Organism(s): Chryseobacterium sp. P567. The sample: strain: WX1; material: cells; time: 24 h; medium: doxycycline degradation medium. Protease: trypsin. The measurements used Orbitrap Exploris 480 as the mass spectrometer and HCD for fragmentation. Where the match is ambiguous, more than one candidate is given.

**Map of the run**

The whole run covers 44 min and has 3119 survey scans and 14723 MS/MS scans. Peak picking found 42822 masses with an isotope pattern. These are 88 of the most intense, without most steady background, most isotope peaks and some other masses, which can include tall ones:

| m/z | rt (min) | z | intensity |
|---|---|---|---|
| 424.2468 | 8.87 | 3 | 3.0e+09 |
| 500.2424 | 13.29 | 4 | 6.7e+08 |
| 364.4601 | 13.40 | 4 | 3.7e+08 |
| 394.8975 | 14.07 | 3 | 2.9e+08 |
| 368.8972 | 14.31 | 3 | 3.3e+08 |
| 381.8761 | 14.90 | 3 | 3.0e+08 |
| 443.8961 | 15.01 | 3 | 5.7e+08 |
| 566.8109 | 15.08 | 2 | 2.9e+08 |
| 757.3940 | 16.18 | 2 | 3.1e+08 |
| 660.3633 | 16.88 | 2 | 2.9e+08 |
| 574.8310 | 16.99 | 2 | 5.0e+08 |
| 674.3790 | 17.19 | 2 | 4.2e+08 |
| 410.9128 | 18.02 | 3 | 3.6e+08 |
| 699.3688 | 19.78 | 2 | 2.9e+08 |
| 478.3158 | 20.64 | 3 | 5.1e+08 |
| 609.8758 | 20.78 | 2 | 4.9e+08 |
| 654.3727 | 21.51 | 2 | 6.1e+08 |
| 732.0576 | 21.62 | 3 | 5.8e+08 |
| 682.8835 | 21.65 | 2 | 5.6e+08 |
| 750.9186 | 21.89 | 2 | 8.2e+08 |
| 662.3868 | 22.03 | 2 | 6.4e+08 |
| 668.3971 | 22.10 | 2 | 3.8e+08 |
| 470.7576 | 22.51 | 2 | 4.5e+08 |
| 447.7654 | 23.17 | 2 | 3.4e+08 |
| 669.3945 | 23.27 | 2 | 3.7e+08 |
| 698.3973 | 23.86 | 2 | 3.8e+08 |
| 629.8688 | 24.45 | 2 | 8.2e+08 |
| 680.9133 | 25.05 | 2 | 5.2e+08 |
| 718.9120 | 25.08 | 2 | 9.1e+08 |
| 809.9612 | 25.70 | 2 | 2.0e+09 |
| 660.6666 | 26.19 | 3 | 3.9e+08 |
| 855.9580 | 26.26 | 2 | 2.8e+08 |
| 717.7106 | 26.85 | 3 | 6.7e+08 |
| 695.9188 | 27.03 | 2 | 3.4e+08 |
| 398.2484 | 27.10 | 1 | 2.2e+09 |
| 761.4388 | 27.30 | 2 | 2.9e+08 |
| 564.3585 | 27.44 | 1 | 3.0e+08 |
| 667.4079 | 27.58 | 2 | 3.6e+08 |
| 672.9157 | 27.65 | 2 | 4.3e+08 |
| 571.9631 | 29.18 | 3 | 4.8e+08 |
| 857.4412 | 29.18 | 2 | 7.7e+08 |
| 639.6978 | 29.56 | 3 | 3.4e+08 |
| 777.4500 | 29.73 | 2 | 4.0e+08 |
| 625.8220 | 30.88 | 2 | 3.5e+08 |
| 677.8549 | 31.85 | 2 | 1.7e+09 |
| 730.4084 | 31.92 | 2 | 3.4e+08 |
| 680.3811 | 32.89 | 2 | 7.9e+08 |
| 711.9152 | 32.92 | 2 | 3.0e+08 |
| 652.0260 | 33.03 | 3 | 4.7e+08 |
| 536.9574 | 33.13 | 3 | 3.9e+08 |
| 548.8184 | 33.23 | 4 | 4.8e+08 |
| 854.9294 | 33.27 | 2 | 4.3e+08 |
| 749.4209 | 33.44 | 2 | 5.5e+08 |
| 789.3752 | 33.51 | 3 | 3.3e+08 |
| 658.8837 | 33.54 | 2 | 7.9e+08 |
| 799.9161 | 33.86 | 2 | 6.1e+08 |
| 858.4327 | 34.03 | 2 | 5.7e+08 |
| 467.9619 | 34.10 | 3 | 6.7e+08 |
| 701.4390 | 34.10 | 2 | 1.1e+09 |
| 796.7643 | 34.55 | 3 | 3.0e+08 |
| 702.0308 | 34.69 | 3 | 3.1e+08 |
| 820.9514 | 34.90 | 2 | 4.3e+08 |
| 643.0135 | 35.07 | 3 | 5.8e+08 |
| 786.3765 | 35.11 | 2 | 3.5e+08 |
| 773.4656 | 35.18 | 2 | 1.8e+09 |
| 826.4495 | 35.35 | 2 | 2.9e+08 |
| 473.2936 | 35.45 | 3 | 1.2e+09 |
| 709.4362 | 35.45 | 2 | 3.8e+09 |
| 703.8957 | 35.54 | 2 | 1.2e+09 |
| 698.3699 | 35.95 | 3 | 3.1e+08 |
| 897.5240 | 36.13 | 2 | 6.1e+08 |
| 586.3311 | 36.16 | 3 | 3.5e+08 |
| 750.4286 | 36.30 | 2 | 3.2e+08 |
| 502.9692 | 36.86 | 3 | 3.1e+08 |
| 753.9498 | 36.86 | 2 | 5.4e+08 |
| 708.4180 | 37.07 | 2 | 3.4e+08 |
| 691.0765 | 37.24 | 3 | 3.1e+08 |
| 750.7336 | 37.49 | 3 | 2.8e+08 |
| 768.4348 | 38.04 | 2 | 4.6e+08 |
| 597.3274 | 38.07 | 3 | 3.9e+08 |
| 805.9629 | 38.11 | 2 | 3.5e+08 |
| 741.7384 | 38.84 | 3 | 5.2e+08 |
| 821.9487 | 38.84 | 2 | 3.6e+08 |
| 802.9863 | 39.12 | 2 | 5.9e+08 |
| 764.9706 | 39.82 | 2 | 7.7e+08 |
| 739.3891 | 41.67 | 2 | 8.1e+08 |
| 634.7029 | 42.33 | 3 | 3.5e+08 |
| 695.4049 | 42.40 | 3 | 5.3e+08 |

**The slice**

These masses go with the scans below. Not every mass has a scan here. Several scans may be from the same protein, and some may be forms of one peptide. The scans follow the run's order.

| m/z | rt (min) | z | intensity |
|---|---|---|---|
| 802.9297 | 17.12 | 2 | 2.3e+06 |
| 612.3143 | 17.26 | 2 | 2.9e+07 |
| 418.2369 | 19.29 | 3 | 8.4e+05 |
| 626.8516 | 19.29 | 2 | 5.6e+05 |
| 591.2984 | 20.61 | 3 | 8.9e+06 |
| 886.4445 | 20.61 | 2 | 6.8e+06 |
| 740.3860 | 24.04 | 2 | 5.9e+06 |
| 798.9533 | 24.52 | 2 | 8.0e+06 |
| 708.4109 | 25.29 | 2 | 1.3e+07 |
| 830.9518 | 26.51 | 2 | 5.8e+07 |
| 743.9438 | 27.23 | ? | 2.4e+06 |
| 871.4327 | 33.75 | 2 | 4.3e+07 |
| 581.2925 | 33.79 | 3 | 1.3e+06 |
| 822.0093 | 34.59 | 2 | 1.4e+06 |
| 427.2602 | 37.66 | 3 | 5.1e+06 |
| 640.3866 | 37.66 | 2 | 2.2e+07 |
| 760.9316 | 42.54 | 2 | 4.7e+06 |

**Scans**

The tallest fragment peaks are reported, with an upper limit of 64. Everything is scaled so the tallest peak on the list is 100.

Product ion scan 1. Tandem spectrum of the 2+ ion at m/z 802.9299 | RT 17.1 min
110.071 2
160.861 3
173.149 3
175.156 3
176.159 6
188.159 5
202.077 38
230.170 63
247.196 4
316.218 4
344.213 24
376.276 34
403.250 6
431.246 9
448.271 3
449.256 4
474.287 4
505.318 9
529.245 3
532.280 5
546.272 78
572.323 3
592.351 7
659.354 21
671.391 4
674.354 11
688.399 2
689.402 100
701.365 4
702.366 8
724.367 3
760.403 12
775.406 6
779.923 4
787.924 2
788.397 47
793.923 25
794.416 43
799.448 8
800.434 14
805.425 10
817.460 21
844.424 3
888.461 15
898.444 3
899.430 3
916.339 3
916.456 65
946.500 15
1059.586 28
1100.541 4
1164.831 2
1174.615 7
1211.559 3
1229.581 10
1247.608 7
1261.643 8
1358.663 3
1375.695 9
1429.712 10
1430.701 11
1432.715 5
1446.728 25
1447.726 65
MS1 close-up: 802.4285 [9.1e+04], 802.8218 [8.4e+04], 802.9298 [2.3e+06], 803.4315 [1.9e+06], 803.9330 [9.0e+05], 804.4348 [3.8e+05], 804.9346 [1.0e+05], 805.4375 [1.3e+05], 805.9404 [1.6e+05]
Ions assigned: {"cleaved tag": 230.170, "a1": 316.218, "b1": 344.213, "y1": 376.276, "a2": 403.250, "b2": 431.246, "y2": 505.318, "b3-NH3": 529.245, "b3": 546.272, "y3": 592.351, "b4": 659.354, "y4-H2O": 671.391, "y4": 689.402, "a5": 760.403, "b5": 788.397, "precursor-H2O++": 793.923, "precursor-NH3++": 794.416, "y5-H2O": 799.448, "y5-NH3": 800.434, "y5": 817.460, "a6": 888.461, "b6-H2O": 898.444, "b6-NH3": 899.430, "b6": 916.456, "y6": 946.500, "y7": 1059.586, "b8": 1100.541, "y8": 1174.615, "b9": 1229.581, "y9": 1261.643}
Putative peptide: (tmt)-NSDLEQPSEK(tmt), probability 0.99
From: Lon protease (lon, A0A411DP11, Chryseobacterium indologenes)

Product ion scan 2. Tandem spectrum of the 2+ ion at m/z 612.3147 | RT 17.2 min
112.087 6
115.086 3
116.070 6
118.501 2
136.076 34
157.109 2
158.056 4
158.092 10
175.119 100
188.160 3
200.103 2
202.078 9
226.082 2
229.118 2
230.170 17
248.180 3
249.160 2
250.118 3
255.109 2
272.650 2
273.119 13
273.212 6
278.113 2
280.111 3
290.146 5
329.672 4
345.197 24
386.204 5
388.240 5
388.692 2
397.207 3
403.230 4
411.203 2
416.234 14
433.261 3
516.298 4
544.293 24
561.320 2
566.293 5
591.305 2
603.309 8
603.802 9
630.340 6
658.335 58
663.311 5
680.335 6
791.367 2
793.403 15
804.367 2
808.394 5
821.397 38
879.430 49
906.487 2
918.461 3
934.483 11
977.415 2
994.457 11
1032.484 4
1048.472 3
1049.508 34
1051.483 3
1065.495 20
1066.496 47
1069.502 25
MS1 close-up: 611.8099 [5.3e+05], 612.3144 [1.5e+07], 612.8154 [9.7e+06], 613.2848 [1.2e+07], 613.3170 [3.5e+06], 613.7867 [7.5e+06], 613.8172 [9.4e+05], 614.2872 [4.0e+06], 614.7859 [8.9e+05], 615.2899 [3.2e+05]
Ions assigned: {"imm. R-NH3": 112.087, "imm. Y": 136.076, "y1-H2O": 157.109, "y1-NH3": 158.092, "y1": 175.119, "int(AQ)": 200.103, "int(ID)": 229.118, "cleaved tag": 230.170, "int(NY-CO)": 250.118, "y2-NH3": 273.119, "int(NY)": 278.113, "y2": 290.146, "b1": 345.197, "y3-NH3": 386.204, "a2": 388.240, "y3": 403.230, "b2": 416.234, "a3": 516.298, "b3": 544.293, "y4": 566.293, "precursor-H2O++": 603.309, "precursor-NH3++": 603.802, "a4": 630.340, "b4": 658.335, "y5-NH3": 663.311, "y5": 680.335, "y6-NH3": 791.367, "a5": 793.403, "b5-NH3": 804.367, "y6": 808.394, "b5": 821.397, "y7": 879.430, "a6": 906.487, "b6": 934.483, "b7-NH3": 1032.484, "b7": 1049.508}
Putative peptide: (tmt)-DAQNYIDR, probability 0.99
From: DUF1569 domain-containing protein (EU348_02930, A0A411DII6, Chryseobacterium indologenes)

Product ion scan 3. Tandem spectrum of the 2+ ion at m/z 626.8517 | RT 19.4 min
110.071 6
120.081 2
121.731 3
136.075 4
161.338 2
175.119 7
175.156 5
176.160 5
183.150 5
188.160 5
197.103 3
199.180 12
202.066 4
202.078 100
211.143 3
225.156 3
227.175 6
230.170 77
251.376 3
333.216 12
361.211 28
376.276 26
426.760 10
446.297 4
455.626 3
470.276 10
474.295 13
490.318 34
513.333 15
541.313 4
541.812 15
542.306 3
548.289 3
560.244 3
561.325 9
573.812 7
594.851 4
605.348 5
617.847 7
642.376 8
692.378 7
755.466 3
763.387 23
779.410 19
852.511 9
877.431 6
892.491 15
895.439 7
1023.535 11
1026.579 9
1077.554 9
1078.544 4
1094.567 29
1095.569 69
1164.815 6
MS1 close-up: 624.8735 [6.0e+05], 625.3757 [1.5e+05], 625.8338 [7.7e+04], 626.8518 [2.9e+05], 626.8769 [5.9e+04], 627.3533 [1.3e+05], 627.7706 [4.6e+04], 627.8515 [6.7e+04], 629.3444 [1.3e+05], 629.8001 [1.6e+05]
Ions assigned: {"cleaved tag": 230.170, "a1": 333.216, "b1": 361.211, "y1": 376.276, "a2": 446.297, "b2": 474.295, "y2": 490.318, "b3": 561.325, "y3": 605.348, "precursor-H2O++": 617.847, "y4": 692.378, "b5": 763.387, "y5": 779.410, "b6": 877.431, "y6": 892.491}
Putative peptide: (tmt)-MISSDNK(tmt), probability 0.99
From: Class I SAM-dependent methyltransferase (EU348_01345, A0A411DHP9, Chryseobacterium indologenes)

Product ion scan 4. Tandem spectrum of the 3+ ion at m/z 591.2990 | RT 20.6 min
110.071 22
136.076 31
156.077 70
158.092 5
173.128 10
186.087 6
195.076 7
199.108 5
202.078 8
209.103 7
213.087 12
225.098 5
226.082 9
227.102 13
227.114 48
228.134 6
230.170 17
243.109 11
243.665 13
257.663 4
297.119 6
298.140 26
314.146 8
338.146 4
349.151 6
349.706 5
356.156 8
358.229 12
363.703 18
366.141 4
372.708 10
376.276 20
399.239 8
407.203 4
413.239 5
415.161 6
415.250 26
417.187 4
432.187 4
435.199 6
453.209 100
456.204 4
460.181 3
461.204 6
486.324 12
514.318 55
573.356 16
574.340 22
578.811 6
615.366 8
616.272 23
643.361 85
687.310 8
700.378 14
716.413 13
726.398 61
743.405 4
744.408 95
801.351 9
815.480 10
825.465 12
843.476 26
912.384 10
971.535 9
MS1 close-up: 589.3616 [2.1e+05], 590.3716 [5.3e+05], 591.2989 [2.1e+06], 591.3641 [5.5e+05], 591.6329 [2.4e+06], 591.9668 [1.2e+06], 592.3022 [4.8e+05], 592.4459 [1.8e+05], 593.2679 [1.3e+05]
Ions assigned: {"imm. H": 110.071, "imm. Y": 136.076, "y1": 156.077, "int(NA-CO)": 158.092, "int(NA)": 186.087, "int(PE-CO)": 199.108, "y2-H2O": 209.103, "int(PE)": 227.102, "y2": 227.114, "int(VQ)": 228.134, "cleaved tag": 230.170, "int(QN)": 243.109, "int(PEA)": 298.140, "int(QNA)": 314.146, "y3-H2O": 338.146, "int(NAY)": 349.151, "y3": 356.156, "b1": 358.229, "b2": 415.250, "y4-H2O": 435.199, "y4": 453.209, "y8-H2O++": 456.204, "int(AYPE)": 461.204, "a3": 486.324, "b3": 514.318, "a4": 615.366, "y5": 616.272, "b4": 643.361, "y6": 687.310, "a5": 716.413, "b5-H2O": 726.398, "b5": 744.408, "y7": 801.351, "a6": 815.480, "b6-H2O": 825.465, "b6": 843.476, "y8-NH3": 912.384, "b7": 971.535}
Putative peptide: (tmt)-QGVETVQNAYPEAH, probability 0.99
From: Uracil phosphoribosyltransferase (EU348_05710, A0A411DK23, Chryseobacterium indologenes)

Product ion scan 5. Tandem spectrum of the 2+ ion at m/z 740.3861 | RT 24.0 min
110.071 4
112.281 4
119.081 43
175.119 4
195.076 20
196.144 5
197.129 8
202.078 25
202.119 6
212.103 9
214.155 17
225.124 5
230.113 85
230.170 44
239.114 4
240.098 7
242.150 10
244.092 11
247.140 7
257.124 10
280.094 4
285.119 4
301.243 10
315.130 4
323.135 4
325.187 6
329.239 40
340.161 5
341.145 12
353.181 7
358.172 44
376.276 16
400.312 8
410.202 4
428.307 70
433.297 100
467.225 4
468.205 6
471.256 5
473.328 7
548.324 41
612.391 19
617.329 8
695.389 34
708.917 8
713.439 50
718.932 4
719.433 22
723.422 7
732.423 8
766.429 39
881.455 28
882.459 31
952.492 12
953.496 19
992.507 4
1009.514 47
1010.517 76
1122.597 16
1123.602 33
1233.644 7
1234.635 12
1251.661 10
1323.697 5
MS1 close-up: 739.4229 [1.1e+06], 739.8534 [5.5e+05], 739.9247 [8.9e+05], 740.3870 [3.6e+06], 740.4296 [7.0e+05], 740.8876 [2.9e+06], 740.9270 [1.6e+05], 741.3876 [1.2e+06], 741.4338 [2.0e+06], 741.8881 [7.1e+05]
Ions assigned: {"a2": 202.119, "b2-H2O": 212.103, "int(QL-CO)": 214.155, "b2": 230.113, "cleaved tag": 230.170, "int(QL)": 242.150, "int(GAD)": 244.092, "int(QQ)": 257.124, "int(GADA)": 315.130, "b3-H2O": 340.161, "b3-NH3": 341.145, "b3": 358.172, "y1": 376.276, "y2": 433.297, "b4": 471.256, "y3": 548.324, "y4": 695.389, "y5": 766.429, "y6": 881.455, "y6 13C": 882.459, "y7": 952.492, "y8": 1009.514, "y9": 1122.597}
Putative peptide: TQQLGADAFDGK(tmt), probability 0.99
From: DUF1569 domain-containing protein (EU348_02930, A0A411DII6, Chryseobacterium indologenes)

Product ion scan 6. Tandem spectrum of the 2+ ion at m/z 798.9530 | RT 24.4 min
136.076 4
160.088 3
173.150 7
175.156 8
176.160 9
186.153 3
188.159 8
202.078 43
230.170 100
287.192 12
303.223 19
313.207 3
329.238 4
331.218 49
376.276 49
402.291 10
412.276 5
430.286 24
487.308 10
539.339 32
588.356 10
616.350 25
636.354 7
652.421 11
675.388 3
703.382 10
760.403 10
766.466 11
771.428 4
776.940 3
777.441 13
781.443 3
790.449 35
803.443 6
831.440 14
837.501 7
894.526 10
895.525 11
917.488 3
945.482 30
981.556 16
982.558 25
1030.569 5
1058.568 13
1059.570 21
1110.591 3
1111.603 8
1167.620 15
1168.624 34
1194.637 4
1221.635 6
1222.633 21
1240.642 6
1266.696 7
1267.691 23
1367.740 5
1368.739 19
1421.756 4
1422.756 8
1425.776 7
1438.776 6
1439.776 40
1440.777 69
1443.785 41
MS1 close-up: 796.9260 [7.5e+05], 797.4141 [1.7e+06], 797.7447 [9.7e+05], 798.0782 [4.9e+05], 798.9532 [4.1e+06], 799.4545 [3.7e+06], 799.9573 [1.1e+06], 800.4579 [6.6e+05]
Ions assigned: {"imm. Y": 136.076, "cleaved tag": 230.170, "a1": 303.223, "b1": 331.218, "y1": 376.276, "a2": 402.291, "b2-H2O": 412.276, "b2": 430.286, "b3": 487.308, "y2": 539.339, "a4": 588.356, "b4": 616.350, "y3": 652.421, "a5": 675.388, "b5": 703.382, "b6": 760.403, "y4": 766.466, "a7": 803.443, "b7": 831.440, "y5": 837.501, "y6": 894.526, "y6 13C": 895.525, "a8": 917.488, "b8": 945.482, "y7": 981.556, "a9": 1030.569, "b9": 1058.568, "y8": 1110.591, "y9": 1167.620, "b10": 1221.635, "y10": 1266.696}
Putative peptide: (tmt)-TVGESGANLYK(tmt), probability 0.50; (tmt)-TVGESGANIYK(tmt), probability 0.50
The sequence fits with Ile and with Leu.
From: Decarboxylase (AOB46_17755, A0A0N0IUN8, Chryseobacterium indologenes)

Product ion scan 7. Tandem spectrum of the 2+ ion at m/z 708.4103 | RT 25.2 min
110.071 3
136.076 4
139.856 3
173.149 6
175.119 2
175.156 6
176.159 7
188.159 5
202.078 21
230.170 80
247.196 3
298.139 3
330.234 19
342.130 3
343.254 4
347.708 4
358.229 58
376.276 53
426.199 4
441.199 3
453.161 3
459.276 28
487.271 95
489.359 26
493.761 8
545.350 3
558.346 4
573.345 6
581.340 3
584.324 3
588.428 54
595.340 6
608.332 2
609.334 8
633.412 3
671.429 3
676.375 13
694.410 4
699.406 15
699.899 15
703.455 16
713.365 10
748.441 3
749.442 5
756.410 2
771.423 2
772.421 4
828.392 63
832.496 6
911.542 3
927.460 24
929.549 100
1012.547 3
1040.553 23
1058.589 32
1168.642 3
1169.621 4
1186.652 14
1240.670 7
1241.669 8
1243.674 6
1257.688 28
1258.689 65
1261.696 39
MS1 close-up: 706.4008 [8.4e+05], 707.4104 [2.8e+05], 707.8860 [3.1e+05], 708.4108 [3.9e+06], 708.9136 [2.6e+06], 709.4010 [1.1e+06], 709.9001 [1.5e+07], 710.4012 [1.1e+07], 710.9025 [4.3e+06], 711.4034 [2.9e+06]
Ions assigned: {"cleaved tag": 230.170, "a1": 330.234, "int(PED)": 342.130, "b1": 358.229, "y1": 376.276, "int(PEDV)": 441.199, "a2": 459.276, "b2": 487.271, "y2": 489.359, "b3": 584.324, "y3": 588.428, "precursor-H2O++": 699.406, "precursor-NH3++": 699.899, "y4": 703.455, "b4": 713.365, "b5": 828.392, "y5": 832.496, "y6-H2O": 911.542, "b6": 927.460, "y6": 929.549, "a7": 1012.547, "b7": 1040.553, "y7": 1058.589}
Putative peptide: (tmt)-QEPEDVLK(tmt), probability 0.99
From: a variant or close relative of Decarboxylase (AOB46_17755, A0A0N0IUN8, Chryseobacterium indologenes)

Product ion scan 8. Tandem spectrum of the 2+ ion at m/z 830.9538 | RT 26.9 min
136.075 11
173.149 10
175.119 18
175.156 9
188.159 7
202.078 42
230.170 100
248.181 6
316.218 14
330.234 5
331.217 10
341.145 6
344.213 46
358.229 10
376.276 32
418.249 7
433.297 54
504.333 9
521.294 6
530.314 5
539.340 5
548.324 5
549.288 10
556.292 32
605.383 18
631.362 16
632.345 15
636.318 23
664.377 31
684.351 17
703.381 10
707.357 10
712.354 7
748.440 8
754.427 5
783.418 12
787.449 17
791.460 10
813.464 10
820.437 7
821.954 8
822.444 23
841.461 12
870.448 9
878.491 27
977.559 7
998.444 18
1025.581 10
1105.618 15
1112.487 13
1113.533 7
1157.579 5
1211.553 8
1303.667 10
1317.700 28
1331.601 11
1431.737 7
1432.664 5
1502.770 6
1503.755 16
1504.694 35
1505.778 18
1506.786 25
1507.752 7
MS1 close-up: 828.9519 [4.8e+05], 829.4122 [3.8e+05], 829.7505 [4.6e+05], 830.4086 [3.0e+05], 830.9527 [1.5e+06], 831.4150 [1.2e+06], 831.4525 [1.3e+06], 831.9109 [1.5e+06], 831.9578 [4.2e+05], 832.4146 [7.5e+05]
Ions assigned: {"cleaved tag": 230.170, "a1": 316.218, "int(PDQ)": 341.145, "b1": 344.213, "y1": 376.276, "y2": 504.333, "b3": 556.292, "y3": 605.383, "b4": 684.351, "b5": 783.418, "y4": 791.460, "precursor-H2O++": 821.954, "precursor-NH3++": 822.444, "b6": 870.448, "y5": 878.491, "y6": 977.559, "y7": 1105.618, "b8": 1157.579, "y9": 1317.700}
Putative peptide: (tmt)-NPDQVSWTQK(tmt), probability 0.98
From: Class I SAM-dependent methyltransferase (EU348_01345, A0A411DHP9, Chryseobacterium indologenes)

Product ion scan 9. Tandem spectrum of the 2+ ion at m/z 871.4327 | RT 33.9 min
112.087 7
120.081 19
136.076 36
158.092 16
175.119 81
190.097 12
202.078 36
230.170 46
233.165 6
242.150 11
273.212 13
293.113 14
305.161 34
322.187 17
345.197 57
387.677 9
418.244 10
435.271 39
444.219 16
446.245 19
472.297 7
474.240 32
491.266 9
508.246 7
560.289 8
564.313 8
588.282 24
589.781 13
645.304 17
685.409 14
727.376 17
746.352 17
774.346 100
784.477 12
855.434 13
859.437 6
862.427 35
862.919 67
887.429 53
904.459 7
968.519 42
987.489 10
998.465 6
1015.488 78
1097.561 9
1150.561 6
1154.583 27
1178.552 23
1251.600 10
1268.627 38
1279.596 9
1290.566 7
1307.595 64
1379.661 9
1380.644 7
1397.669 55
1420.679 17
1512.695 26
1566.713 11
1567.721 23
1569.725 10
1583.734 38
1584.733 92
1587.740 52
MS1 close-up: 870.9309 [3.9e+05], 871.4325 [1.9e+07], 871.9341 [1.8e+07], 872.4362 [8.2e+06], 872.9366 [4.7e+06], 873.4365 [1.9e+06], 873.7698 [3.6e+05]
Ions assigned: {"imm. R-NH3": 112.087, "imm. F": 120.081, "imm. Y": 136.076, "y1-NH3": 158.092, "y1": 175.119, "cleaved tag": 230.170, "int(LQ)": 242.150, "int(YE)": 293.113, "y2-NH3": 305.161, "y2": 322.187, "b1": 345.197, "y3-NH3": 418.244, "y3": 435.271, "a2": 446.245, "b2": 474.240, "a3": 560.289, "y4": 564.313, "b3": 588.282, "b4": 645.304, "y5": 727.376, "a5": 746.352, "b5": 774.346, "y6": 855.434, "a6": 859.437, "precursor-H2O++": 862.427, "precursor-NH3++": 862.919, "b6": 887.429, "y7": 968.519, "a7": 987.489, "b7-NH3": 998.465, "b7": 1015.488, "y8": 1097.561, "a8": 1150.561, "y9": 1154.583, "b8": 1178.552, "y10-NH3": 1251.600, "y10": 1268.627, "a9": 1279.596, "b9-NH3": 1290.566, "b9": 1307.595, "y11-H2O": 1379.661, "y11-NH3": 1380.644, "y11": 1397.669, "b10": 1420.679}
Putative peptide: (tmt)-DENGELQYEIFR, probability 0.99
From: Decarboxylase (AOB46_17755, A0A0N0IUN8, Chryseobacterium indologenes)

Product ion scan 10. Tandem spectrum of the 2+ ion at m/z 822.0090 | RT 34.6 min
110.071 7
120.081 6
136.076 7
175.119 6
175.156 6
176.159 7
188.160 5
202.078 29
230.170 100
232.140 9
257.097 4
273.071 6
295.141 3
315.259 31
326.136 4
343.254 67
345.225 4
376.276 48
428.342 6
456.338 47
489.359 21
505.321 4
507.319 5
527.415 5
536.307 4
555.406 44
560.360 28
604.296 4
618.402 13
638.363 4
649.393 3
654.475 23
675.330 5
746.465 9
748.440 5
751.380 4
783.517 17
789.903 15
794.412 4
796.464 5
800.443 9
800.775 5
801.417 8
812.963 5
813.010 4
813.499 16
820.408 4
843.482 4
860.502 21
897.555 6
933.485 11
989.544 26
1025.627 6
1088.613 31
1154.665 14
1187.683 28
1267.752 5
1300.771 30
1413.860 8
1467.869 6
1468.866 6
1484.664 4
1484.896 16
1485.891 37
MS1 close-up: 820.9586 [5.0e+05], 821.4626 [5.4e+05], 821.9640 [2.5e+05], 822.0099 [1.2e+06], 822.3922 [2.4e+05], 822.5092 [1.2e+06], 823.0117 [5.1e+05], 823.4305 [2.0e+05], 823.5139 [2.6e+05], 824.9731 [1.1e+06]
Ions assigned: {"cleaved tag": 230.170, "a1": 315.259, "b1": 343.254, "y1": 376.276, "a2": 428.342, "b2": 456.338, "y2": 489.359, "a3": 527.415, "b3": 555.406, "y3": 618.402, "b4": 654.475, "y4": 746.465, "b5": 783.517, "precursor-H2O++": 813.010, "precursor-NH3++": 813.499, "y5-NH3": 843.482, "y5": 860.502, "b6": 897.555, "y6": 989.544, "b7": 1025.627, "y7": 1088.613, "b8": 1154.665, "y8": 1187.683, "b9": 1267.752, "y9": 1300.771}
Putative peptide: (tmt)-IIVVENQELK(tmt), probability 0.99
From: NAD(P)H-dependent oxidoreductase (EU348_08940, A0A411DLQ3, Chryseobacterium indologenes)

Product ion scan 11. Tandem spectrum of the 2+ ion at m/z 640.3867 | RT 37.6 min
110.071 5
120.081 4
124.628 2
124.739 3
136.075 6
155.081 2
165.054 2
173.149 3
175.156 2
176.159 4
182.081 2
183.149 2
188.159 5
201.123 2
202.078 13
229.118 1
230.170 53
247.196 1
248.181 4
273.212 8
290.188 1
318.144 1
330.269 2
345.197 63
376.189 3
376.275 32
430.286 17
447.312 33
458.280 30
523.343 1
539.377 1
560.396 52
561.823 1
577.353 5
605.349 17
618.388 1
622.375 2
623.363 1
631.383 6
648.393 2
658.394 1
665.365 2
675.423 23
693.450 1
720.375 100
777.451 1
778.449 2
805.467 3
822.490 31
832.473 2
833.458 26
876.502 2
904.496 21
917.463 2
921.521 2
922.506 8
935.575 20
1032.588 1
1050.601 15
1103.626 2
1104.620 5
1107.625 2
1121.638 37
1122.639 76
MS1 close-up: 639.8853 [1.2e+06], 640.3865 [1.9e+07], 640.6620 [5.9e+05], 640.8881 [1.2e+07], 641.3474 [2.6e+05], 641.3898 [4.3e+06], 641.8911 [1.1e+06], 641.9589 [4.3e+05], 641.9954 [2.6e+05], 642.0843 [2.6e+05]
Ions assigned: {"imm. F": 120.081, "int(DI-CO)": 201.123, "int(DI)": 229.118, "cleaved tag": 230.170, "b1": 345.197, "int(IFD)": 376.189, "y1": 376.275, "a2": 430.286, "y2": 447.312, "b2": 458.280, "y3": 560.396, "a3": 577.353, "b3": 605.349, "precursor-H2O++": 631.383, "y4-NH3": 658.394, "y4": 675.423, "b4": 720.375, "y5-NH3": 805.467, "y5": 822.490, "b5": 833.458, "a6": 876.502, "b6": 904.496, "y6": 935.575}
Putative peptide: (tmt)-DIFDIAK(tmt), probability 0.99
From: Lon protease (lon, A0A411DP11, Chryseobacterium indologenes)

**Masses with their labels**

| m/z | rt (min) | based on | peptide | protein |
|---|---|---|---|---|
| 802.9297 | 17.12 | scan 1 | (tmt)-NSDLEQPSEK(tmt) | lon |
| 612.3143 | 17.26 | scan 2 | (tmt)-DAQNYIDR | DUF1569 domain-containing protein (A0A411DII6) |
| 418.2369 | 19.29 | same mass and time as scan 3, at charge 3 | (tmt)-MISSDNK(tmt) | Class I SAM-dependent methyltransferase (A0A411DHP9) |
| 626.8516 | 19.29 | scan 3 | (tmt)-MISSDNK(tmt) | Class I SAM-dependent methyltransferase (A0A411DHP9) |
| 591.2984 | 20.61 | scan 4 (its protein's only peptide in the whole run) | (tmt)-QGVETVQNAYPEAH | Uracil phosphoribosyltransferase (A0A411DK23) (rests on one peptide) |
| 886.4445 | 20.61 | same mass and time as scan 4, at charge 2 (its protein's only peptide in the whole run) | (tmt)-QGVETVQNAYPEAH | Uracil phosphoribosyltransferase (A0A411DK23) (rests on one peptide) |
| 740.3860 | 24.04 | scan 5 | TQQLGADAFDGK(tmt) | DUF1569 domain-containing protein (A0A411DII6) |
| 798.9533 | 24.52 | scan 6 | (tmt)-TVGESGANLYK(tmt) (I or L uncertain) | Decarboxylase (A0A0N0IUN8) |
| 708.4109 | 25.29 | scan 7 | (tmt)-QEPEDVLK(tmt) | a variant or close relative of Decarboxylase (A0A0N0IUN8) |
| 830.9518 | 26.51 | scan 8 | (tmt)-NPDQVSWTQK(tmt) | Class I SAM-dependent methyltransferase (A0A411DHP9) |
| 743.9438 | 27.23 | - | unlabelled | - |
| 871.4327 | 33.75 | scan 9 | (tmt)-DENGELQYEIFR | Decarboxylase (A0A0N0IUN8) |
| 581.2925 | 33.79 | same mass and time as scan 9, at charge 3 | (tmt)-DENGELQYEIFR | Decarboxylase (A0A0N0IUN8) |
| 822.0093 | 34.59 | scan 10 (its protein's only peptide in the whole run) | (tmt)-IIVVENQELK(tmt) | NAD(P)H-dependent oxidoreductase (A0A411DLQ3) (rests on one peptide) |
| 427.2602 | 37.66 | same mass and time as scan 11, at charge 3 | (tmt)-DIFDIAK(tmt) | lon |
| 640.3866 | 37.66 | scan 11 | (tmt)-DIFDIAK(tmt) | lon |
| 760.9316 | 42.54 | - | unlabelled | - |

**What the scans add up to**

- Scans 1 and 11: 2 peptides of Lon protease (lon, A0A411DP11, Chryseobacterium indologenes). These scans cover residues 87-96 and 338-344 of its 801 residues.
- Scans 2 and 5: 2 peptides of DUF1569 domain-containing protein (EU348_02930, A0A411DII6, Chryseobacterium indologenes). These scans cover residues 9-16 and 110-121 of its 151 residues.
- Scans 3 and 8: 2 peptides of Class I SAM-dependent methyltransferase (EU348_01345, A0A411DHP9, Chryseobacterium indologenes). These scans cover residues 1-7 and 18-27 of its 204 residues.
- Scans 6, 7 and 9: 3 peptides of Decarboxylase (AOB46_17755, A0A0N0IUN8, Chryseobacterium indologenes) or of its close relatives.